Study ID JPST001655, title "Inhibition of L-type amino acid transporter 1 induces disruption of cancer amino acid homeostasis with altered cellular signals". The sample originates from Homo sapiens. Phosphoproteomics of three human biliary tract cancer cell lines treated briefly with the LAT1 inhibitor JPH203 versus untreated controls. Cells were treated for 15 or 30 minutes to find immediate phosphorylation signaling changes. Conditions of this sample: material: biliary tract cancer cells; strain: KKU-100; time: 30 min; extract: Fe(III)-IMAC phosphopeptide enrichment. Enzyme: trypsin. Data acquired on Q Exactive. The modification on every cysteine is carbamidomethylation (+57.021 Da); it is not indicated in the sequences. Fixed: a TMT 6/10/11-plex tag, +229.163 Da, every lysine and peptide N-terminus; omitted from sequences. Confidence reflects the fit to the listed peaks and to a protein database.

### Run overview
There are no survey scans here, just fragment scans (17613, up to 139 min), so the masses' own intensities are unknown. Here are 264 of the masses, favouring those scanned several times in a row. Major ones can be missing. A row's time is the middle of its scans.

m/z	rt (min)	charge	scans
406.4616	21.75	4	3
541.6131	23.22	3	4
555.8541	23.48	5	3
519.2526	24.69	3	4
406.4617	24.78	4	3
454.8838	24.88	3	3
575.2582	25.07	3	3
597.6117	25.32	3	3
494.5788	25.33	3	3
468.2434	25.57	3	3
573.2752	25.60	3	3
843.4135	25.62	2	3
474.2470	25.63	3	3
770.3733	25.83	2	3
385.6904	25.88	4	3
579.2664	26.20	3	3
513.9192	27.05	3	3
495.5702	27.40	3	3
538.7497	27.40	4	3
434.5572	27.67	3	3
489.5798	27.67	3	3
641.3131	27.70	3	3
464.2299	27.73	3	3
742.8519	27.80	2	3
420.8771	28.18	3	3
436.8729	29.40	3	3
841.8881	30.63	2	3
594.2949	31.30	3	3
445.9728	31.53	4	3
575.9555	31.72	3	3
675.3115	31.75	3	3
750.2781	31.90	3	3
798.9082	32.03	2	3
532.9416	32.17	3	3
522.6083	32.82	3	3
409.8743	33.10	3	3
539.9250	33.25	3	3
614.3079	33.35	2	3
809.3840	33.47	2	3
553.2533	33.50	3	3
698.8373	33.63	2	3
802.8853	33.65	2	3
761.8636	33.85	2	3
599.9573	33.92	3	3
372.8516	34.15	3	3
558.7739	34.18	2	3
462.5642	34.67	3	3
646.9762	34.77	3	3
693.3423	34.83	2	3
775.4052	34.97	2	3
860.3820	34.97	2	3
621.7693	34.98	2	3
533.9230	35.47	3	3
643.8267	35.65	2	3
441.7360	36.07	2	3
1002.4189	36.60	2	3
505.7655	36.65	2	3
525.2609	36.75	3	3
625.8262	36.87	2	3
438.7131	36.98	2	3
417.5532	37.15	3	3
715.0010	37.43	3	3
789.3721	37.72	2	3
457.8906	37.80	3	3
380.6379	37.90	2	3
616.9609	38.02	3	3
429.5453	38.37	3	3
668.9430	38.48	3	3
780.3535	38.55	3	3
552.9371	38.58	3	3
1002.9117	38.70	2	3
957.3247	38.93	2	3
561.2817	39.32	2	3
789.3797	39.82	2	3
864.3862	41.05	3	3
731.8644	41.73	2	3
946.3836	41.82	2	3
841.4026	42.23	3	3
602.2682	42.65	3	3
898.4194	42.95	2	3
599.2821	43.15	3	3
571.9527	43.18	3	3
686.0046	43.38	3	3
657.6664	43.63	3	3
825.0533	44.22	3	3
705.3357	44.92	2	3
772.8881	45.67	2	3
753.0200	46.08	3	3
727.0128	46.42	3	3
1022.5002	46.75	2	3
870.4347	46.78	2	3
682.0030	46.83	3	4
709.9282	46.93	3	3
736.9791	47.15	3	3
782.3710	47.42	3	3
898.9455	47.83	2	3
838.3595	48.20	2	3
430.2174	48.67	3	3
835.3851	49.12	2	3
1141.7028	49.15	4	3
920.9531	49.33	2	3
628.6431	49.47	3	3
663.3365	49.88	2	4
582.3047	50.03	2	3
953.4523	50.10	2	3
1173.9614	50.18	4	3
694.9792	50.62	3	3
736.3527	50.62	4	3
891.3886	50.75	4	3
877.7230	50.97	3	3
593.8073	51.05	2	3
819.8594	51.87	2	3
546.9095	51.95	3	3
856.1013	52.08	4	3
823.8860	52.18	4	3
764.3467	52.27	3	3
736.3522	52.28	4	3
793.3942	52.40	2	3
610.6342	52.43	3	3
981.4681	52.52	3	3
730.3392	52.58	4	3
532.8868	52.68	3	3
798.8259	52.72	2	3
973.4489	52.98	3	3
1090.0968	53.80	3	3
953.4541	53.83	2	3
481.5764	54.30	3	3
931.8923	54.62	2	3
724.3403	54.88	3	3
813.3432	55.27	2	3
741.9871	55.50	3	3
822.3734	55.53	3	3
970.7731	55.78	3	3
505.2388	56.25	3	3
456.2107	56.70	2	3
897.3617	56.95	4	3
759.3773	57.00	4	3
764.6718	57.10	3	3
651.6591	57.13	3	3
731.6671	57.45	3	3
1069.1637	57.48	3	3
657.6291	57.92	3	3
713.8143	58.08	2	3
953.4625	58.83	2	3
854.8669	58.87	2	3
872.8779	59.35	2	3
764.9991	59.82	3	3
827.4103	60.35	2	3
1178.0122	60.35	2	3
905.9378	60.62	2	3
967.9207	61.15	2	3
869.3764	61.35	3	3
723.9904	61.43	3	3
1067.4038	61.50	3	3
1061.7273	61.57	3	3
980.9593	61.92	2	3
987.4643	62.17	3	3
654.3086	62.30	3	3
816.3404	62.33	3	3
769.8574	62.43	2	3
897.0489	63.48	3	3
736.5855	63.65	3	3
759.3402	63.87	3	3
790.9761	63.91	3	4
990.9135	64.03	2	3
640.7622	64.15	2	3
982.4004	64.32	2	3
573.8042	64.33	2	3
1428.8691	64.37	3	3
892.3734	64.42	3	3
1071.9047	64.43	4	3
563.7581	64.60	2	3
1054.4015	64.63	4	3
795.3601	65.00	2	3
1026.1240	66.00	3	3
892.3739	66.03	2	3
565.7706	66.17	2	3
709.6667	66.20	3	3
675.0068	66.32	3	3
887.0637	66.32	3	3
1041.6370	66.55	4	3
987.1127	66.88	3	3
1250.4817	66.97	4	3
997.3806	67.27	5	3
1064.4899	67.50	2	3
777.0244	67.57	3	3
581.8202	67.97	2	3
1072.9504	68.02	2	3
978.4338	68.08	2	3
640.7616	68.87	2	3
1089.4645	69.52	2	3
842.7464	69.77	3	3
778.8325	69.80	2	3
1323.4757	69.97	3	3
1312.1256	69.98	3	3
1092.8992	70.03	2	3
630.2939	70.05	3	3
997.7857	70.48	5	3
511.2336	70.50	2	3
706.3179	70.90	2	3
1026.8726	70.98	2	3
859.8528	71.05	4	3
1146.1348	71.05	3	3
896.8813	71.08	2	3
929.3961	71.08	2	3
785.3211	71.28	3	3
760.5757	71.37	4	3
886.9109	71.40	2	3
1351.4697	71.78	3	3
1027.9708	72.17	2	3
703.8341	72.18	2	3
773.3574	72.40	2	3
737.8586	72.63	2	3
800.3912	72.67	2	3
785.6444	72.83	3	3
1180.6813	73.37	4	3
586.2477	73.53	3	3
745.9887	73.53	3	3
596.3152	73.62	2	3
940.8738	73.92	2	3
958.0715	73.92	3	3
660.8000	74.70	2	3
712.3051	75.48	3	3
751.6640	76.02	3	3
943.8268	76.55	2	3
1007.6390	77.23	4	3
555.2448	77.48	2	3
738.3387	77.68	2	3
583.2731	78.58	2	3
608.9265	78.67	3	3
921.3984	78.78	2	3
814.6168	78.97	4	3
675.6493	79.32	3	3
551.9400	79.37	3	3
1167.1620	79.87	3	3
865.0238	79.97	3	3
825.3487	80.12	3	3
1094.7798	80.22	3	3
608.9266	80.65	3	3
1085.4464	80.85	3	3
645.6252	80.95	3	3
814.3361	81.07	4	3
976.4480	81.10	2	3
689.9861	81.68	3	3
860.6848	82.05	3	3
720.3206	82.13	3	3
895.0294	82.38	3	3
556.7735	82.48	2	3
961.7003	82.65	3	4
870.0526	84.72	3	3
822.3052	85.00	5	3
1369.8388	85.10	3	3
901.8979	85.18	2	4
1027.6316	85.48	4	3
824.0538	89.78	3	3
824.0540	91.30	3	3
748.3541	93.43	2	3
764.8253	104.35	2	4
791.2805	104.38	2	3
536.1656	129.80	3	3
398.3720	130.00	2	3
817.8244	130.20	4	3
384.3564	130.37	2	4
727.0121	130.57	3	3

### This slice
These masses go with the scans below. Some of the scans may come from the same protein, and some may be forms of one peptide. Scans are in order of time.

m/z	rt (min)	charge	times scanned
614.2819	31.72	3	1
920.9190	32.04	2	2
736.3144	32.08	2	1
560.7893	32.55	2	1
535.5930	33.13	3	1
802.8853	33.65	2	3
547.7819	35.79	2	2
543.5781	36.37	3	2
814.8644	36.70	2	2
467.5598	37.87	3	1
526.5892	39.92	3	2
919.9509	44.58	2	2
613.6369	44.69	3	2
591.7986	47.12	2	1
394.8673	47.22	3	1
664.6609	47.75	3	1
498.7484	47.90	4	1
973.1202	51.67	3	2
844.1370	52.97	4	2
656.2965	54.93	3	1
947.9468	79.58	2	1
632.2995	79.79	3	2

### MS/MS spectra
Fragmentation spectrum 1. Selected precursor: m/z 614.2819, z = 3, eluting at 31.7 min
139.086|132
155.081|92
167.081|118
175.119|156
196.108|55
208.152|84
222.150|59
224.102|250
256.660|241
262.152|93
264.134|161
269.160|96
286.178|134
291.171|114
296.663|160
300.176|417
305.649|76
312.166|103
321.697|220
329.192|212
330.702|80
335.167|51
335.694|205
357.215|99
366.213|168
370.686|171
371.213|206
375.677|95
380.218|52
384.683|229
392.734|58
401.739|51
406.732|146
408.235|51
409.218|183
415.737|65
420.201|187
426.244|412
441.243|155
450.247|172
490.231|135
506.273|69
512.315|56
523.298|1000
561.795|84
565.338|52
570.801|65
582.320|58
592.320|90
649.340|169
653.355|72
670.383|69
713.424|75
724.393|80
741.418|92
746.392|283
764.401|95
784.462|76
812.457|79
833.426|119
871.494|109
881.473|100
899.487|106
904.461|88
Interpreted peaks:
int. PG 155.081
y1 175.119
b2 2+ 222.150
b3-H3PO4 2+ 256.660
y5 2+ 262.152
y6-H3PO4 2+ 296.663
b4-H3PO4 2+ 300.176
b3 2+ 305.649
y3-NH3 312.166
y3 329.192
b5-H3PO4 2+ 335.694
b6-H3PO4 2+ 371.213
b5-H2O 2+ 375.677
b5 2+ 384.683
b7-H3PO4 2+ 406.732
y4-H2O 408.235
y4-NH3 409.218
b6 2+ 420.201
y4 426.244
b8-H3PO4 2+ 450.247
b8-H2O 2+ 490.231
y5-NH3 506.273
b3-H3PO4 512.315
y5 523.298
y6-H3PO4 592.320
y7-H3PO4 649.340
b5-H3PO4 670.383
b6-H3PO4 741.418
y8-H3PO4 746.392
b7-H3PO4 812.457
y9-H3PO4 833.426
b8-H3PO4 899.487
y10-H3PO4 904.461
Best candidate: RGS(+79.97)SAAASPGS(+79.97)PPPGR
Posterior probability: 95%
Could also be: none in contention
From: Serine/threonine-protein kinase 32C (STK32C, Q86UX6)

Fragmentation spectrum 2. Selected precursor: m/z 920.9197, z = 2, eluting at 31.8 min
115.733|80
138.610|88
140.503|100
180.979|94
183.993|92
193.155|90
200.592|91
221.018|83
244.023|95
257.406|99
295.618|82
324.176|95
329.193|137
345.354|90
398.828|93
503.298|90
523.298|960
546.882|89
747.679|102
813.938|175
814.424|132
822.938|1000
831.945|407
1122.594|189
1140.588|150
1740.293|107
Interpreted peaks:
y3 329.193
y5 523.298
Best candidate: RGSSAAAS(+79.97)PGS(+79.97)PPPGR
Posterior probability: 30%
Could also be: RGSS(+79.97)AAASPGS(+79.97)PPPGR (confidence 10%); RGS(+79.97)SAAASPGS(+79.97)PPPGR (confidence 10%)
From: Serine/threonine-protein kinase 32C (STK32C, Q86UX6), if the peptide is right

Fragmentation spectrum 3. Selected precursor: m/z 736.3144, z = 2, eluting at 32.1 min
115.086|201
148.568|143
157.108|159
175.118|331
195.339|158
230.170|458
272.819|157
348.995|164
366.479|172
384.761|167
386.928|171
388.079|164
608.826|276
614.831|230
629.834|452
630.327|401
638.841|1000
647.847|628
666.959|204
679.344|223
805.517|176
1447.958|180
Interpreted peaks: nothing assigned
Best candidate: not identified

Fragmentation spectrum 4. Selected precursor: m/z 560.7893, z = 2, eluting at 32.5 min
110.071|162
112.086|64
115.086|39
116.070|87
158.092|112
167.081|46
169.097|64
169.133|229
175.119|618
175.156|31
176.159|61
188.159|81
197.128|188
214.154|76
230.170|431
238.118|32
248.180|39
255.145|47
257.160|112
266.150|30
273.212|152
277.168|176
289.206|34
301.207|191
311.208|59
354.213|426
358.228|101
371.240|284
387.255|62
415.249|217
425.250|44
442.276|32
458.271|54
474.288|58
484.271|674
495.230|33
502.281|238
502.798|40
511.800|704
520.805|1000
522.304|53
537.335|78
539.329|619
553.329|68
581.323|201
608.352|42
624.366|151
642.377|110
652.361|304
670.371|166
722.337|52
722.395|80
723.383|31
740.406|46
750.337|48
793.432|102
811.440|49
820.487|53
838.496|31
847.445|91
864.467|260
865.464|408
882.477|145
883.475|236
Interpreted peaks:
immonium R-NH3 112.086
y1-NH3 158.092
int. PA 169.097
int. PV-CO 169.133
y1 175.119
int. PV 197.128
whole tag 230.170
y2-NH3 257.160
int. PAP 266.150
a1 273.212
b1 301.207
y3-NH3 354.213
b2 358.228
y3 371.240
a3 387.255
b3 415.249
y4-NH3 425.250
y4 442.276
b4-H3PO4 484.271
prec-H3PO4 2+ 511.800
y5-NH3 522.304
y5 539.329
b5-H3PO4 581.323
y6-H3PO4 608.352
b6-H3PO4 652.361
a6 722.337
y8-H3PO4 722.395
b6 750.337
Best candidate: AGGS(+79.97)PAPVR
Posterior probability: 99%
Could also be: none in contention
From: MAP7 domain-containing protein 1 (MAP7D1, Q3KQU3)

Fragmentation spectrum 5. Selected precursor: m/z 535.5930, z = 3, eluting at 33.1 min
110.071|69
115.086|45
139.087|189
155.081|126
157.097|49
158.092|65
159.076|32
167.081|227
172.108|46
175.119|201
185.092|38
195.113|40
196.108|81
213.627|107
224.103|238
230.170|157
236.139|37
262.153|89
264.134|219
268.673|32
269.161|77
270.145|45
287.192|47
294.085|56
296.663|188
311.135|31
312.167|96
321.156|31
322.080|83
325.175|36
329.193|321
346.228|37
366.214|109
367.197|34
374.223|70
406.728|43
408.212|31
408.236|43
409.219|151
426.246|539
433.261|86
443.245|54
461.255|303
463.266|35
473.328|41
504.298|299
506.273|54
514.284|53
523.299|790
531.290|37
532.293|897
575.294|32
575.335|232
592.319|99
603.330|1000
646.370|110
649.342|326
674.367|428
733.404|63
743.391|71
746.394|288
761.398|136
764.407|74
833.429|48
Against scan 1, the neutral mass is about 236.07 Da lighter. Shared peaks include scan 1's y1, y3, y4, y5 and y5 2+.
Interpreted peaks:
int. PG 155.081
int. SP-CO 157.097
y1-NH3 158.092
int. SA 159.076
int. SP-H2O 167.081
y1 175.119
int. SP 185.092
int. PP 195.113
y4 2+ 213.627
whole tag 230.170
y5 2+ 262.153
b1 287.192
y6-H3PO4 2+ 296.663
y3-NH3 312.167
int. PGS(+79.97) 322.080
y7-H3PO4 2+ 325.175
y3 329.193
a2 346.228
b2 374.223
y4-H2O 408.236
y4-NH3 409.219
y4 426.246
a3 433.261
b3-H2O 443.245
b3 461.255
a4 504.298
y5-NH3 506.273
b4-H2O 514.284
y5 523.299
b4 532.293
a5 575.335
y6-H3PO4 592.319
b5 603.330
a6 646.370
y7-H3PO4 649.342
b6 674.367
a7 733.404
b7-H2O 743.391
y8-H3PO4 746.394
b7 761.398
y9-H3PO4 833.429
Best candidate: GSSAAASPGS(+79.97)PPPGR
Posterior probability: 99%
Could also be: none in contention
From: Serine/threonine-protein kinase 32C (STK32C, Q86UX6)

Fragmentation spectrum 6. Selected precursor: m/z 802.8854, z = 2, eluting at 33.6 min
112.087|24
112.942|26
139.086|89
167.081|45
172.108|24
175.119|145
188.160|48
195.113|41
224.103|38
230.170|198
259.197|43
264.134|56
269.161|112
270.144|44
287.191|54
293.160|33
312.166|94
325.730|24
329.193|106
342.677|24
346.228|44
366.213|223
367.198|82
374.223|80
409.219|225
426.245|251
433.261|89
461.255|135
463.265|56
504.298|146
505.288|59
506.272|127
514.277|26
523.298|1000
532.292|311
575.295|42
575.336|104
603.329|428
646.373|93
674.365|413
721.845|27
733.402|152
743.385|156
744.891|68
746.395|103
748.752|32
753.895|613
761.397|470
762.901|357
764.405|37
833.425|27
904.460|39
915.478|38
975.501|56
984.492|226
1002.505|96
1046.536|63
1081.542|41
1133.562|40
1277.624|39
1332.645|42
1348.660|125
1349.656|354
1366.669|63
Same neutral mass as scan 5, in a different charge state. The peaks in common include that scan's b4, b5, b6, b7, y1, y3, y4 and y5.
Interpreted peaks:
immonium R-NH3 112.087
y1 175.119
int. PP 195.113
whole tag 230.170
a1 259.197
b1 287.191
y3-NH3 312.166
y3 329.193
a2 346.228
b2 374.223
y4-NH3 409.219
y4 426.245
a3 433.261
b3 461.255
a4 504.298
y5-NH3 506.272
b4-H2O 514.277
y5 523.298
b4 532.292
a5 575.336
b5 603.329
a6 646.373
b6 674.365
a7 733.402
b7-H2O 743.385
y8-H3PO4 746.395
prec-H3PO4 2+ 753.895
b7 761.397
y9-H3PO4 833.425
y10-H3PO4 904.460
b9 915.478
y11-H3PO4 975.501
b10-H3PO4 984.492
y12-H3PO4 1046.536
b11-H3PO4 1081.542
y13-H3PO4 1133.562
Best candidate: GSSAAASPGS(+79.97)PPPGR
Posterior probability: 99%
Could also be: none in contention
From: Serine/threonine-protein kinase 32C (STK32C, Q86UX6)

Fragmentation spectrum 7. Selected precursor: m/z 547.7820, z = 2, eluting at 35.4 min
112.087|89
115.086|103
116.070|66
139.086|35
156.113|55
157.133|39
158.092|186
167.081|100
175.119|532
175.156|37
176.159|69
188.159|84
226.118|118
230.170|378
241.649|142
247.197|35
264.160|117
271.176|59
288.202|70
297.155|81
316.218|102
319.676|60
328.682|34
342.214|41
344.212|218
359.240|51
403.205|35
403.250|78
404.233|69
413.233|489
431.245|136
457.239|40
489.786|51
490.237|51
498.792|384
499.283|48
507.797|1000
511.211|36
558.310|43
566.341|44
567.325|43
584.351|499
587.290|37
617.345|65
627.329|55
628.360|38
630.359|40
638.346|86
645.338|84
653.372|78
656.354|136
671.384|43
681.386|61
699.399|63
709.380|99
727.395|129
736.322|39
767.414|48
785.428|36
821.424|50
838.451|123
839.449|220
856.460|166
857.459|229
Interpreted peaks:
immonium R-NH3 112.087
y1-NH3 158.092
y1 175.119
whole tag 230.170
y2-NH3 271.176
y2 288.202
int. PQA 297.155
a1 316.218
y3-NH3 342.214
b1 344.212
y3 359.240
b2-H3PO4 413.233
prec-H3PO4 2+ 498.792
b2 511.211
y5-NH3 567.325
y5 584.351
b4-H3PO4 638.346
y6-H3PO4 653.372
b5-H3PO4 709.380
b4 736.322
Best candidate: NS(+79.97)PQALR
Posterior probability: 99%
Could also be: none in contention
From: Serine/threonine-protein kinase TAO1 (TAOK1, Q7L7X3)

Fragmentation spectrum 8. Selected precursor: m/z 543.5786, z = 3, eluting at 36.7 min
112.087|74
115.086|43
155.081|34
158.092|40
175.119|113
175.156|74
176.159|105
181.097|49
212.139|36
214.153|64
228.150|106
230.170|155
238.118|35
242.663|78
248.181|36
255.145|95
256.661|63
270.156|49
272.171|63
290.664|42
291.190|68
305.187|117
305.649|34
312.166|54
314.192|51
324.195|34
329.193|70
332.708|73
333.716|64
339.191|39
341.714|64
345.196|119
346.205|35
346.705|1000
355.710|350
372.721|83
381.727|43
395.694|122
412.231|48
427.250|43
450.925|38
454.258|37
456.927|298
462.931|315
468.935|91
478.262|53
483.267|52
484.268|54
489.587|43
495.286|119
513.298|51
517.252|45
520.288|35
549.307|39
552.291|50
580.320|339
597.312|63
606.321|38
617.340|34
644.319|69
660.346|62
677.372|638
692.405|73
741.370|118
Interpreted peaks:
immonium R-NH3 112.087
y1-NH3 158.092
y1 175.119
b2-H3PO4 2+ 228.150
whole tag 230.170
y2-NH3 255.145
b3-H3PO4 2+ 256.661
y2 272.171
b4-H3PO4 2+ 305.187
b3 2+ 305.649
y3-NH3 312.166
y3 329.193
b5-H3PO4 2+ 395.694
y4-CH4SO 412.231
y5-CH4SO 483.267
y6-CH4SO 580.320
y6 644.319
y7-CH4SO 677.372
y7 741.370
Best candidate: S(+79.97)RGPT(+79.97)PPAM(+15.99)GPR
Posterior probability: 99%
Could also be: none in contention
From: MAP7 domain-containing protein 1 (MAP7D1, Q3KQU3)

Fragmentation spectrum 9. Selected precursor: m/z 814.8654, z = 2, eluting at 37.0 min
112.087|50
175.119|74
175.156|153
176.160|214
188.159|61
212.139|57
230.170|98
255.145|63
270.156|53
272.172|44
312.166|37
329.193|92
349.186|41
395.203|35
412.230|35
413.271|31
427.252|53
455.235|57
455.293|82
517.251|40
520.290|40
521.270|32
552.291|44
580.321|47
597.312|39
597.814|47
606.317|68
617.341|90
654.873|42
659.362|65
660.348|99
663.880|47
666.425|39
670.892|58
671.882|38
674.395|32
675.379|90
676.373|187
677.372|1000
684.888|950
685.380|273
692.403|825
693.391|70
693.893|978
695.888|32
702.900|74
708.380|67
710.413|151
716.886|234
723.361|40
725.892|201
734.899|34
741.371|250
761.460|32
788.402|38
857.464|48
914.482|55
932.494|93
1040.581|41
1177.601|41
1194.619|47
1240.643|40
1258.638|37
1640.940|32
The same neutral mass as scan 8, at another charge and at about the same time. The peaks in common include scan 8's y1, y2, y3 and y7.
Interpreted peaks:
immonium R-NH3 112.087
y1 175.119
whole tag 230.170
y2-NH3 255.145
y2 272.172
y3-NH3 312.166
y3 329.193
y4-CH4SO 412.230
b2-H3PO4 455.293
y6-CH4SO 580.321
y7-CH4SO 677.372
y7 741.371
Best candidate: S(+79.97)RGPT(+79.97)PPAM(+15.99)GPR
Posterior probability: 90%
Could also be: none in contention
From: MAP7 domain-containing protein 1 (MAP7D1, Q3KQU3)

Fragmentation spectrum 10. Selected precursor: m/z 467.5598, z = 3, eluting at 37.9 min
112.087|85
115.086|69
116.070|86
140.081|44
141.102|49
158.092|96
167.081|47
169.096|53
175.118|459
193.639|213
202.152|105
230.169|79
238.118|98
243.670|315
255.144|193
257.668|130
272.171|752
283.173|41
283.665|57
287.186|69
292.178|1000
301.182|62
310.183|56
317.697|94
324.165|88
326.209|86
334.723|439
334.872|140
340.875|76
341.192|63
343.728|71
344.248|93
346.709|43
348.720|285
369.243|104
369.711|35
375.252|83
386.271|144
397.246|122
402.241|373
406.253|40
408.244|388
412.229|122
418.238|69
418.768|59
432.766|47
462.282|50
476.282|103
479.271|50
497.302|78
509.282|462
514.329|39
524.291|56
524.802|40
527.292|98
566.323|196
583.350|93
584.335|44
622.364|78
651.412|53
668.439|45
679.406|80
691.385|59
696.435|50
Interpreted peaks:
immonium R-NH3 112.087
int. PA-CO 141.102
y1-NH3 158.092
int. PA 169.096
y1 175.118
b1 2+ 193.639
whole tag 230.169
y2-NH3 255.144
b2 2+ 257.668
y2 272.171
b3-H3PO4 2+ 292.178
y3-H3PO4 341.192
b4-H3PO4 2+ 348.720
b1 386.271
b5-H3PO4 2+ 397.246
y4-H3PO4 412.229
b6-H3PO4 2+ 432.766
b2-NH3 497.302
y5-H3PO4 509.282
b2 514.329
b3-H3PO4 583.350
y6-H3PO4 622.364
b4-H3PO4 696.435
Best candidate: RQS(+79.97)LPAS(+79.97)PR
Posterior probability: 99%
Could also be: none in contention
From: MAP7 domain-containing protein 1 (MAP7D1, Q3KQU3)

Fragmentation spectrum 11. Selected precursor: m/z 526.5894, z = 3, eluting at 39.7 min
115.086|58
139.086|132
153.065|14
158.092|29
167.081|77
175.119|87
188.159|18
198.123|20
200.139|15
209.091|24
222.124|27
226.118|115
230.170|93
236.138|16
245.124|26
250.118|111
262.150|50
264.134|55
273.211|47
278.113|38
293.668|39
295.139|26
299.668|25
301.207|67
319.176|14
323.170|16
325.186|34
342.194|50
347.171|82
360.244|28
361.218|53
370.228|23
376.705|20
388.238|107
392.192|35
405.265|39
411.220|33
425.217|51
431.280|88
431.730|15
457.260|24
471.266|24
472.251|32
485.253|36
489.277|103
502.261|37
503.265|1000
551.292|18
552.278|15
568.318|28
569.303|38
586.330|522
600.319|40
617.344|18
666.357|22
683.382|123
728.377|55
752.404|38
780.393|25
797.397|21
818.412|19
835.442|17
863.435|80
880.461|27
Interpreted peaks:
y1-NH3 158.092
y1 175.119
int. PQ-CO 198.123
int. PQ 226.118
whole tag 230.170
y4-H2O 2+ 236.138
y2-NH3 245.124
y2 262.150
a1 273.211
y5 2+ 293.668
b1 301.207
int. PPQ 323.170
int. PQV 325.186
y6 2+ 342.194
a2 360.244
y3 361.218
b2-H2O 370.228
y7-H3PO4 2+ 376.705
b2 388.238
y4-H2O 471.266
y4-NH3 472.251
b3-H2O 485.253
y4 489.277
b3 503.265
y5-H2O 568.318
y5-NH3 569.303
y5 586.330
b4 600.319
y6-NH3 666.357
y6 683.382
b5 728.377
y7-H3PO4 752.404
b6-H3PO4 797.397
y8-H3PO4 880.461
Best candidate: ASDPQS(+79.97)PPQVSR
Posterior probability: 99%
Could also be: none in contention
From: Serine/threonine-protein kinase TAO1 (TAOK1, Q7L7X3)

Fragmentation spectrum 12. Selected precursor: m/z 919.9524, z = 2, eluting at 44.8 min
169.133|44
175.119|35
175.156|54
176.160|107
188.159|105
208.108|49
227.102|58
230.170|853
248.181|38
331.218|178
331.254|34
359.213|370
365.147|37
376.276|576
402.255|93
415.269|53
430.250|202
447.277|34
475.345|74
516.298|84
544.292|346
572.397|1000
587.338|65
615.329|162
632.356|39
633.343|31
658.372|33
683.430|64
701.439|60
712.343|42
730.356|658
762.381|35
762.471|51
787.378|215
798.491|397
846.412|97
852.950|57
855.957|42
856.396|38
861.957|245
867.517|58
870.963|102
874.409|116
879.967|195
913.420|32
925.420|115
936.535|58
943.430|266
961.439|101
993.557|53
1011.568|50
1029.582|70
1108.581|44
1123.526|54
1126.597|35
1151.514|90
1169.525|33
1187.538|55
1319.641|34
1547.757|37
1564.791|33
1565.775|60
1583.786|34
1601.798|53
Interpreted peaks:
int. PE 227.102
whole tag 230.170
a1 331.218
b1 359.213
y1 376.276
a2 402.255
b2 430.250
y2 475.345
a3 516.298
b3 544.292
y3 572.397
a4 587.338
b4 615.329
y4-H2O 683.430
y4 701.439
b5-H2O 712.343
b5 730.356
b6 787.378
y5 798.491
b7-H3PO4 856.396
y6-H2O 867.517
prec-H3PO4 2+ 870.963
b8-H3PO4 943.430
y8-H3PO4 1011.568
y9-H3PO4 1126.597
b10-H3PO4 1169.525
Best candidate: EANAN(+0.98)GS(+79.97)SPEPVK
Posterior probability: 90%
Could also be: none in contention
From: MAP7 domain-containing protein 1 (MAP7D1, Q3KQU3)

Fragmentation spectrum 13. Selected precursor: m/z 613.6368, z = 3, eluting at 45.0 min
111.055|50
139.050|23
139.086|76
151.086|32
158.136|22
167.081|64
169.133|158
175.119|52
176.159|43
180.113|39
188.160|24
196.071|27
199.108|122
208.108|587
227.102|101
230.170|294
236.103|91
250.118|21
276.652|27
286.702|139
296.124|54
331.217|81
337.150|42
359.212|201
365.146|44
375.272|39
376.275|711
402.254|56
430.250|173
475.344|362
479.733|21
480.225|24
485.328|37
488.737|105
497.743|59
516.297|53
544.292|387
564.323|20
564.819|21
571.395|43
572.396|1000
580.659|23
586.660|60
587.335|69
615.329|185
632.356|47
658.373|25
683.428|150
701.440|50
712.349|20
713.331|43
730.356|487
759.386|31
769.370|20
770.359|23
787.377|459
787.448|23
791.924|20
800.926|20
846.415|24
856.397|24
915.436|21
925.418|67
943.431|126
Same neutral mass as scan 12, in a different charge state and at about the same time. Recurring here: that scan's b3, b4, b5, b6, y1, y2, y3 and y4.
Interpreted peaks:
int. PE-CO 199.108
int. PE 227.102
whole tag 230.170
y3 2+ 286.702
a1 331.217
b1 359.212
y1 376.275
a2 402.254
b2 430.250
y2 475.344
a3 516.297
b3 544.292
y3 572.396
a4 587.335
b4 615.329
y4-H2O 683.428
y4 701.440
b5-H2O 712.349
b5-NH3 713.331
b5 730.356
a6 759.386
b6-H2O 769.370
b6 787.377
b7-H3PO4 856.397
b8-H3PO4 943.431
Best candidate: EANAN(+0.98)GS(+79.97)SPEPVK
Posterior probability: 90%
Could also be: none in contention
From: MAP7 domain-containing protein 1 (MAP7D1, Q3KQU3)

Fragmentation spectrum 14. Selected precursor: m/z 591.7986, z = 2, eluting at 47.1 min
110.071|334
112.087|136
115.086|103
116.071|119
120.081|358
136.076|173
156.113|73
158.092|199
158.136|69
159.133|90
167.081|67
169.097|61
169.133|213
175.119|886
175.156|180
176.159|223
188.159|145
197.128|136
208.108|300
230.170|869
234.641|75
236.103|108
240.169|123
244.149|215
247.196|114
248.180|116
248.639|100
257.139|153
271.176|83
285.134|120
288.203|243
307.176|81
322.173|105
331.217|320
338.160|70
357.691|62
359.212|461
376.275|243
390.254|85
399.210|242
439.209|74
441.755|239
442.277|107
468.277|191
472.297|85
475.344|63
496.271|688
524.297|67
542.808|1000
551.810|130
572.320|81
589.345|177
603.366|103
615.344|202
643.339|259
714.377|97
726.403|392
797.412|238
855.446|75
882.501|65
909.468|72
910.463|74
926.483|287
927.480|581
Interpreted peaks:
immonium H 110.071
immonium R-NH3 112.087
immonium F 120.081
y1-NH3 158.092
y1 175.119
whole tag 230.170
int. HF-CO 257.139
y2-NH3 271.176
int. HF 285.134
y2 288.203
a1 331.217
b4 2+ 357.691
b1 359.212
b5-H3PO4 2+ 399.210
y4-H3PO4 442.277
a2 468.277
b2 496.271
prec-H3PO4 2+ 542.808
y5-H3PO4 589.345
a3 615.344
b3 643.339
b4 714.377
y6-H3PO4 726.403
b5-H3PO4 797.412
Best candidate: EHFAT(+79.97)IR
Posterior probability: 99%
Could also be: none in contention
From: Serine/threonine-protein kinase TAO1 (TAOK1, Q7L7X3)

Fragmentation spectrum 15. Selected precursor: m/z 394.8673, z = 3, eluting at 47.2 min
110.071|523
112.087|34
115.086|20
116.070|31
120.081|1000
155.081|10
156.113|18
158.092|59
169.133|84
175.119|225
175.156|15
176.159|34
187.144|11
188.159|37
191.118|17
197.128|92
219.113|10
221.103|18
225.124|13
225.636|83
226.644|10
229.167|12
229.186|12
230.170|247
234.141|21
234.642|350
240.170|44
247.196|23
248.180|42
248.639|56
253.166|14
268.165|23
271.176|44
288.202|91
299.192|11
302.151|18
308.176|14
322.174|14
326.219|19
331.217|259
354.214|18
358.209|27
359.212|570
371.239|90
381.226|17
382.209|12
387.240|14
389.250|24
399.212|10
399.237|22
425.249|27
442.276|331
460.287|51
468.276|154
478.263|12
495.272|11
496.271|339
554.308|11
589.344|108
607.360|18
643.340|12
The same neutral mass as scan 14, at another charge and at about the same time. Recurring here: scan 14's b1, b2, b3, y1 and y2.
Interpreted peaks:
immonium H 110.071
immonium R-NH3 112.087
immonium F 120.081
y1-NH3 158.092
y1 175.119
int. FA-CO 191.118
int. FA 219.113
whole tag 230.170
b2 2+ 248.639
y2-NH3 271.176
y2 288.202
b3 2+ 322.174
a1 331.217
b1 359.212
y3-H3PO4 371.239
b5-H3PO4 2+ 399.212
y4-H3PO4 442.276
a2 468.276
b2-H2O 478.263
b2 496.271
y5-H3PO4 589.344
b3 643.340
Best candidate: EHFAT(+79.97)IR
Posterior probability: 99%
Could also be: none in contention
From: Serine/threonine-protein kinase TAO1 (TAOK1, Q7L7X3)

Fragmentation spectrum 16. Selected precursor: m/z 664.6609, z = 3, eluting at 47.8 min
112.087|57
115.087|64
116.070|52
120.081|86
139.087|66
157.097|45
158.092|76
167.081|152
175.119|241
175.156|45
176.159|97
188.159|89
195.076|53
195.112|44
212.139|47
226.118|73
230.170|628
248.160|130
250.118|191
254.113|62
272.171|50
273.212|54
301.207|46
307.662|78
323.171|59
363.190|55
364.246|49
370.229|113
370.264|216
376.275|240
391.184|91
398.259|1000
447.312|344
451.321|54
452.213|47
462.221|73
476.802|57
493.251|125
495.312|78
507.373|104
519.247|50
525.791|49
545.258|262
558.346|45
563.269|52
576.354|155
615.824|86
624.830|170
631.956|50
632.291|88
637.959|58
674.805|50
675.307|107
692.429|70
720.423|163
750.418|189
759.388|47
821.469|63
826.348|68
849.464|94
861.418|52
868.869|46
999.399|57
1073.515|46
Interpreted peaks:
whole tag 230.170
int. PPQ 323.171
a2 370.264
y1 376.275
b2 398.259
y2 447.312
int. PPQE 452.213
b3 495.312
y3-H2O 558.346
y3 576.354
a5 692.429
b5 720.423
y5 750.418
a6 821.469
b6 849.464
Best candidate: PAPPQEES(+79.97)PSSEAK
Posterior probability: 98%
Could also be: none in contention
From: MAP7 domain-containing protein 1 (MAP7D1, Q3KQU3)

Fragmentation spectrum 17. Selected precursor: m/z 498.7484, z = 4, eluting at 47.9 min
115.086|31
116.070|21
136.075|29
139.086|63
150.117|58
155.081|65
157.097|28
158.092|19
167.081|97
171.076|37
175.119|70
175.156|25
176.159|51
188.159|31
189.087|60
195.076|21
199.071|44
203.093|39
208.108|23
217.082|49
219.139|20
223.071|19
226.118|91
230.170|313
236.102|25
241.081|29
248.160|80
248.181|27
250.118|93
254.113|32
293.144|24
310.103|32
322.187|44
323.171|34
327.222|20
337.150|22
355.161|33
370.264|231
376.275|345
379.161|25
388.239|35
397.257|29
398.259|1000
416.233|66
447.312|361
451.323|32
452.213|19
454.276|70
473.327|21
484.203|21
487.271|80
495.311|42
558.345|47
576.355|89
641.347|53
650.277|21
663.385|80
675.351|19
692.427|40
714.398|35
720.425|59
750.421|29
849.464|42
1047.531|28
Same neutral mass as scan 16, at another charge and at about the same time. The peaks in common include that scan's b2, b3, b5, b6, y1, y2, y3 and y5.
Interpreted peaks:
int. SE-CO 189.087
int. SE-H2O 199.071
int. SE 217.082
int. PQ 226.118
whole tag 230.170
int. PPQ 323.171
b1 327.222
int. PQE-H2O 337.150
int. PQE 355.161
a2 370.264
y1 376.275
b2 398.259
y2 447.312
int. PPQE 452.213
int. PQEE 484.203
b3 495.311
y3-H2O 558.345
y3 576.355
y4 663.385
a5 692.427
b5 720.425
y5 750.421
b6 849.464
b8-H3PO4 1047.531
Best candidate: PAPPQEES(+79.97)PSSEAK
Posterior probability: 98%
Could also be: none in contention
From: MAP7 domain-containing protein 1 (MAP7D1, Q3KQU3)

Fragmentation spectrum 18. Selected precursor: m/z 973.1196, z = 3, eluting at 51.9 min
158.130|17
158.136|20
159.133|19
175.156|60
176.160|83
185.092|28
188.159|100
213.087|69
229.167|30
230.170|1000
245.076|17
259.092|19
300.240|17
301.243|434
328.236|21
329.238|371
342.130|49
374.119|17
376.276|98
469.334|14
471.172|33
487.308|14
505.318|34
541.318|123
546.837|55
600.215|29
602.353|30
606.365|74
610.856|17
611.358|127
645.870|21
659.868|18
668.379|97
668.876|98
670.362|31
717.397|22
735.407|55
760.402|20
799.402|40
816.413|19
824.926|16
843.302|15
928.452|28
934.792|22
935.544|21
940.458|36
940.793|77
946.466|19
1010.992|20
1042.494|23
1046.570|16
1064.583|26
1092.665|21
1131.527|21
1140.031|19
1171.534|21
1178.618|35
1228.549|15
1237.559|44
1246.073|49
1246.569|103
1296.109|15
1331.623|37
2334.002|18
Interpreted peaks:
int. PD-CO 185.092
int. PD 213.087
whole tag 230.170
int. DE 245.076
int. EE 259.092
a1 301.243
b1 329.238
int. PDE 342.130
int. DEE 374.119
y1 376.276
int. PDEE 471.172
y2-H2O 487.308
y2 505.318
b3 541.318
y5 2+ 546.837
int. PDEEE 600.215
y6-H2O 2+ 602.353
y3 606.365
y6 2+ 611.358
y7-NH3 2+ 659.868
y7 2+ 668.379
y7 2+ isotope 668.876
b4 670.362
y4-H2O 717.397
y4 735.407
y9-H3PO4 2+ 760.402
b5 799.402
y10-H3PO4 2+ 824.926
b6 928.452
prec-H3PO4 3+ 940.458
prec-H3PO4 3+ isotope 940.793
y12-H3PO4 2+ 946.466
y13-H3PO4 2+ 1010.992
b7 1042.494
y5 1092.665
y15-H3PO4 2+ 1140.031
b8 1171.534
y17-H3PO4 2+ 1246.073
y17-H3PO4 2+ isotope 1246.569
Best candidate: VPDEEENEES(+79.97)DNEKETEK
Posterior probability: 99%
Could also be: none in contention
From: DNA topoisomerase 2-alpha (TOP2A, P11388)

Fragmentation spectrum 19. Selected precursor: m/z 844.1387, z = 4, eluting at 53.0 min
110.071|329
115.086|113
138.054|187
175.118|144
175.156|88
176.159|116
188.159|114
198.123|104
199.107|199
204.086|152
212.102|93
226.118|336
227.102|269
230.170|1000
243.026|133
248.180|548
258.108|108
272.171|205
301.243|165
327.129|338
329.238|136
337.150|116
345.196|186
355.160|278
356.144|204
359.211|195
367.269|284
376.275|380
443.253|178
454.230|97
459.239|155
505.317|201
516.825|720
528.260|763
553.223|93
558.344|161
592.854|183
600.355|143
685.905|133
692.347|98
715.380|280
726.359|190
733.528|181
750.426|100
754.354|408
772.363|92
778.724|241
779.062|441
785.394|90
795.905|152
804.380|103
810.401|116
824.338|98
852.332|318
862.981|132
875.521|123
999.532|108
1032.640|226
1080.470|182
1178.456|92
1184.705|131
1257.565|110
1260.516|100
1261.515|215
Interpreted peaks:
whole tag 230.170
int. PND 327.129
int. EPQ-H2O 337.150
b1 345.196
int. EPQ 355.160
int. PEE 356.144
y2 2+ 367.269
y1 376.275
int. PQEV 454.230
b2 459.239
y5 2+ 516.825
b3-H3PO4 528.260
int. PEPND 553.223
y6-H3PO4 2+ 558.344
y2 733.528
b5-H3PO4 754.354
a5 824.338
b5 852.332
y5 1032.640
b8-H3PO4 1080.470
b8 1178.456
Best candidate: DNS(+79.97)PEPNDPEEPQEVSST(+79.97)PSDKK
Posterior probability: 75%
Could also be: DNS(+79.97)PEPNDPEEPQEVS(+79.97)STPSDKK (confidence 10%)
From: Sp110 nuclear body protein (SP110, Q9HB58)

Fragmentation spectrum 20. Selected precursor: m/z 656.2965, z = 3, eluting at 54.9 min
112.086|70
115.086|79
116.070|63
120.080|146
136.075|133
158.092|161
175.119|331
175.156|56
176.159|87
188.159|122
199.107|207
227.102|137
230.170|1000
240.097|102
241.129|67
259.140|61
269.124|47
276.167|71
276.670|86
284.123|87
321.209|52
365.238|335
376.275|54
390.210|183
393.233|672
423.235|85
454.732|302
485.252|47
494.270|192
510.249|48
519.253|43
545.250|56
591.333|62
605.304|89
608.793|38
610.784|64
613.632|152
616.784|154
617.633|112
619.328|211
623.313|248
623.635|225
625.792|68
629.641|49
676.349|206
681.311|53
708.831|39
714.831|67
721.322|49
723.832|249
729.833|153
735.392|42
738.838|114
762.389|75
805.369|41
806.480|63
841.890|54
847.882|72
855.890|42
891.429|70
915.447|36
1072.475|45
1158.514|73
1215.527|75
Interpreted peaks:
immonium R-NH3 112.086
immonium F 120.080
immonium Y 136.075
y1-NH3 158.092
y1 175.119
int. PE-CO 199.107
int. PE 227.102
whole tag 230.170
y2-NH3 259.140
y2 276.167
int. PEG 284.123
a1 365.238
y6 2+ 390.210
b1 393.233
y3 423.235
y7 2+ 454.732
y4 494.270
y8-H2O 2+ 510.249
y8 2+ 519.253
a3 591.333
y5-H2O 605.304
b3 619.328
y5 623.313
prec-H3PO4 3+ 623.635
y11-H3PO4 2+ 625.792
b4 676.349
b11-H3PO4 2+ 723.832
y13-H3PO4 2+ 738.838
y6-NH3 762.389
y7-NH3 891.429
Best candidate: YPEGSS(+79.97)EEREAFTR
Posterior probability: 60%
Could also be: YPEGS(+79.97)SEEREAFTR (confidence 40%)
From: Protein-glutamine gamma-glutamyltransferase 2 (TGM2, P21980)

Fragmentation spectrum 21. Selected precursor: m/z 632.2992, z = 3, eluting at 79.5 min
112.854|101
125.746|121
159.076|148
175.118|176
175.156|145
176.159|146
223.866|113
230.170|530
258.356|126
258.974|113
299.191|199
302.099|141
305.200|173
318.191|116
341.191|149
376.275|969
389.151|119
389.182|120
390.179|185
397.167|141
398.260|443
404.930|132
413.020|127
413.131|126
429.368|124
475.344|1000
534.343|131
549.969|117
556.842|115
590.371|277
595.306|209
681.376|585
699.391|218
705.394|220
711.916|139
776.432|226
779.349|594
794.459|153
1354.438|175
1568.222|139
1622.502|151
Interpreted peaks:
whole tag 230.170
int. ADD 302.099
y1 376.275
b1 397.167
b2-H3PO4 398.260
y2 475.344
y3 590.371
b3 595.306
y4 705.394
y5 776.432
b5-H3PO4 779.349
Best candidate: S(+79.97)VVS(+79.97)DLEADDVK
Posterior probability: 99%
Could also be: none in contention
From: DNA topoisomerase 2-alpha (TOP2A, P11388)

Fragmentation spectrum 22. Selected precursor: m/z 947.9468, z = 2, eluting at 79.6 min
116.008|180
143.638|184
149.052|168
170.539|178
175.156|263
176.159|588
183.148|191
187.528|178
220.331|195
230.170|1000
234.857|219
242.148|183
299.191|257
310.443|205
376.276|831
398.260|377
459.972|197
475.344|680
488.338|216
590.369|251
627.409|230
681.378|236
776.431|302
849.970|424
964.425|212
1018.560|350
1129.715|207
The same neutral mass as scan 21, in a different charge state and at about the same time. The peaks in common include that scan's y1, y2, y3 and y5.
Interpreted peaks:
whole tag 230.170
y1 376.276
b2-H3PO4 398.260
y2 475.344
y3 590.369
y5 776.431
y7 1018.560
Best candidate: S(+79.97)VVS(+79.97)DLEADDVK
Posterior probability: 99%
Could also be: none in contention
From: DNA topoisomerase 2-alpha (TOP2A, P11388)

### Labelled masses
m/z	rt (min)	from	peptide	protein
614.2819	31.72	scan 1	RGS(+79.97)SAAASPGS(+79.97)PPPGR	STK32C
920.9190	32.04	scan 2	RGSSAAAS(+79.97)PGS(+79.97)PPPGR (only a guess)	STK32C, if the peptide is right
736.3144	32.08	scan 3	unassigned	-
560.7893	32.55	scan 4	AGGS(+79.97)PAPVR	MAP7D1
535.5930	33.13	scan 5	GSSAAASPGS(+79.97)PPPGR	STK32C
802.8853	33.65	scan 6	GSSAAASPGS(+79.97)PPPGR	STK32C
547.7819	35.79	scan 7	NS(+79.97)PQALR	TAOK1
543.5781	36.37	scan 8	S(+79.97)RGPT(+79.97)PPAM(+15.99)GPR	MAP7D1
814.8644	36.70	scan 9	S(+79.97)RGPT(+79.97)PPAM(+15.99)GPR	MAP7D1
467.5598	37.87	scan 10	RQS(+79.97)LPAS(+79.97)PR	MAP7D1
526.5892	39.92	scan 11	ASDPQS(+79.97)PPQVSR	TAOK1
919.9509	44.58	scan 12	EANAN(+0.98)GS(+79.97)SPEPVK	MAP7D1
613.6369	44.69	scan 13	EANAN(+0.98)GS(+79.97)SPEPVK	MAP7D1
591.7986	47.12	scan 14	EHFAT(+79.97)IR	TAOK1
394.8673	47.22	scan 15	EHFAT(+79.97)IR	TAOK1
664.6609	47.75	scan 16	PAPPQEES(+79.97)PSSEAK	MAP7D1
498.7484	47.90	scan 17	PAPPQEES(+79.97)PSSEAK	MAP7D1
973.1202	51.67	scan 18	VPDEEENEES(+79.97)DNEKETEK	TOP2A
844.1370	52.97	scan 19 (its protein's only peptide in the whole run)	DNS(+79.97)PEPNDPEEPQEVSST(+79.97)PSDKK (site uncertain)	SP110 (rests on one peptide)
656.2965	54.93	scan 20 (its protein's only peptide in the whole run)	YPEGSS(+79.97)EEREAFTR (site uncertain)	TGM2 (rests on one peptide)
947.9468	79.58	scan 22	S(+79.97)VVS(+79.97)DLEADDVK	TOP2A
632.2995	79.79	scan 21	S(+79.97)VVS(+79.97)DLEADDVK	TOP2A

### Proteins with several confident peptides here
- Scans 1, 5 and 6: 2 peptides of Serine/threonine-protein kinase 32C (STK32C, Q86UX6). These scans cover residues 8-23 of its 486 residues. Scan 2 may belong here too.
- Scans 4, 8, 9, 10, 12, 13, 16 and 17: 5 peptides of MAP7 domain-containing protein 1 (MAP7D1, Q3KQU3). These scans cover residues 79-104, 396-404, 440-448 and 735-747 of its 841 residues.
- Scans 7, 11, 14 and 15: 3 peptides of Serine/threonine-protein kinase TAO1 (TAOK1, Q7L7X3). These scans cover residues 416-427, 436-442 and 964-970 of its 1001 residues.
- Scans 18, 21 and 22: 2 peptides of DNA topoisomerase 2-alpha (TOP2A, P11388). These scans cover residues 1097-1114 and 1374-1385 of its 1531 residues.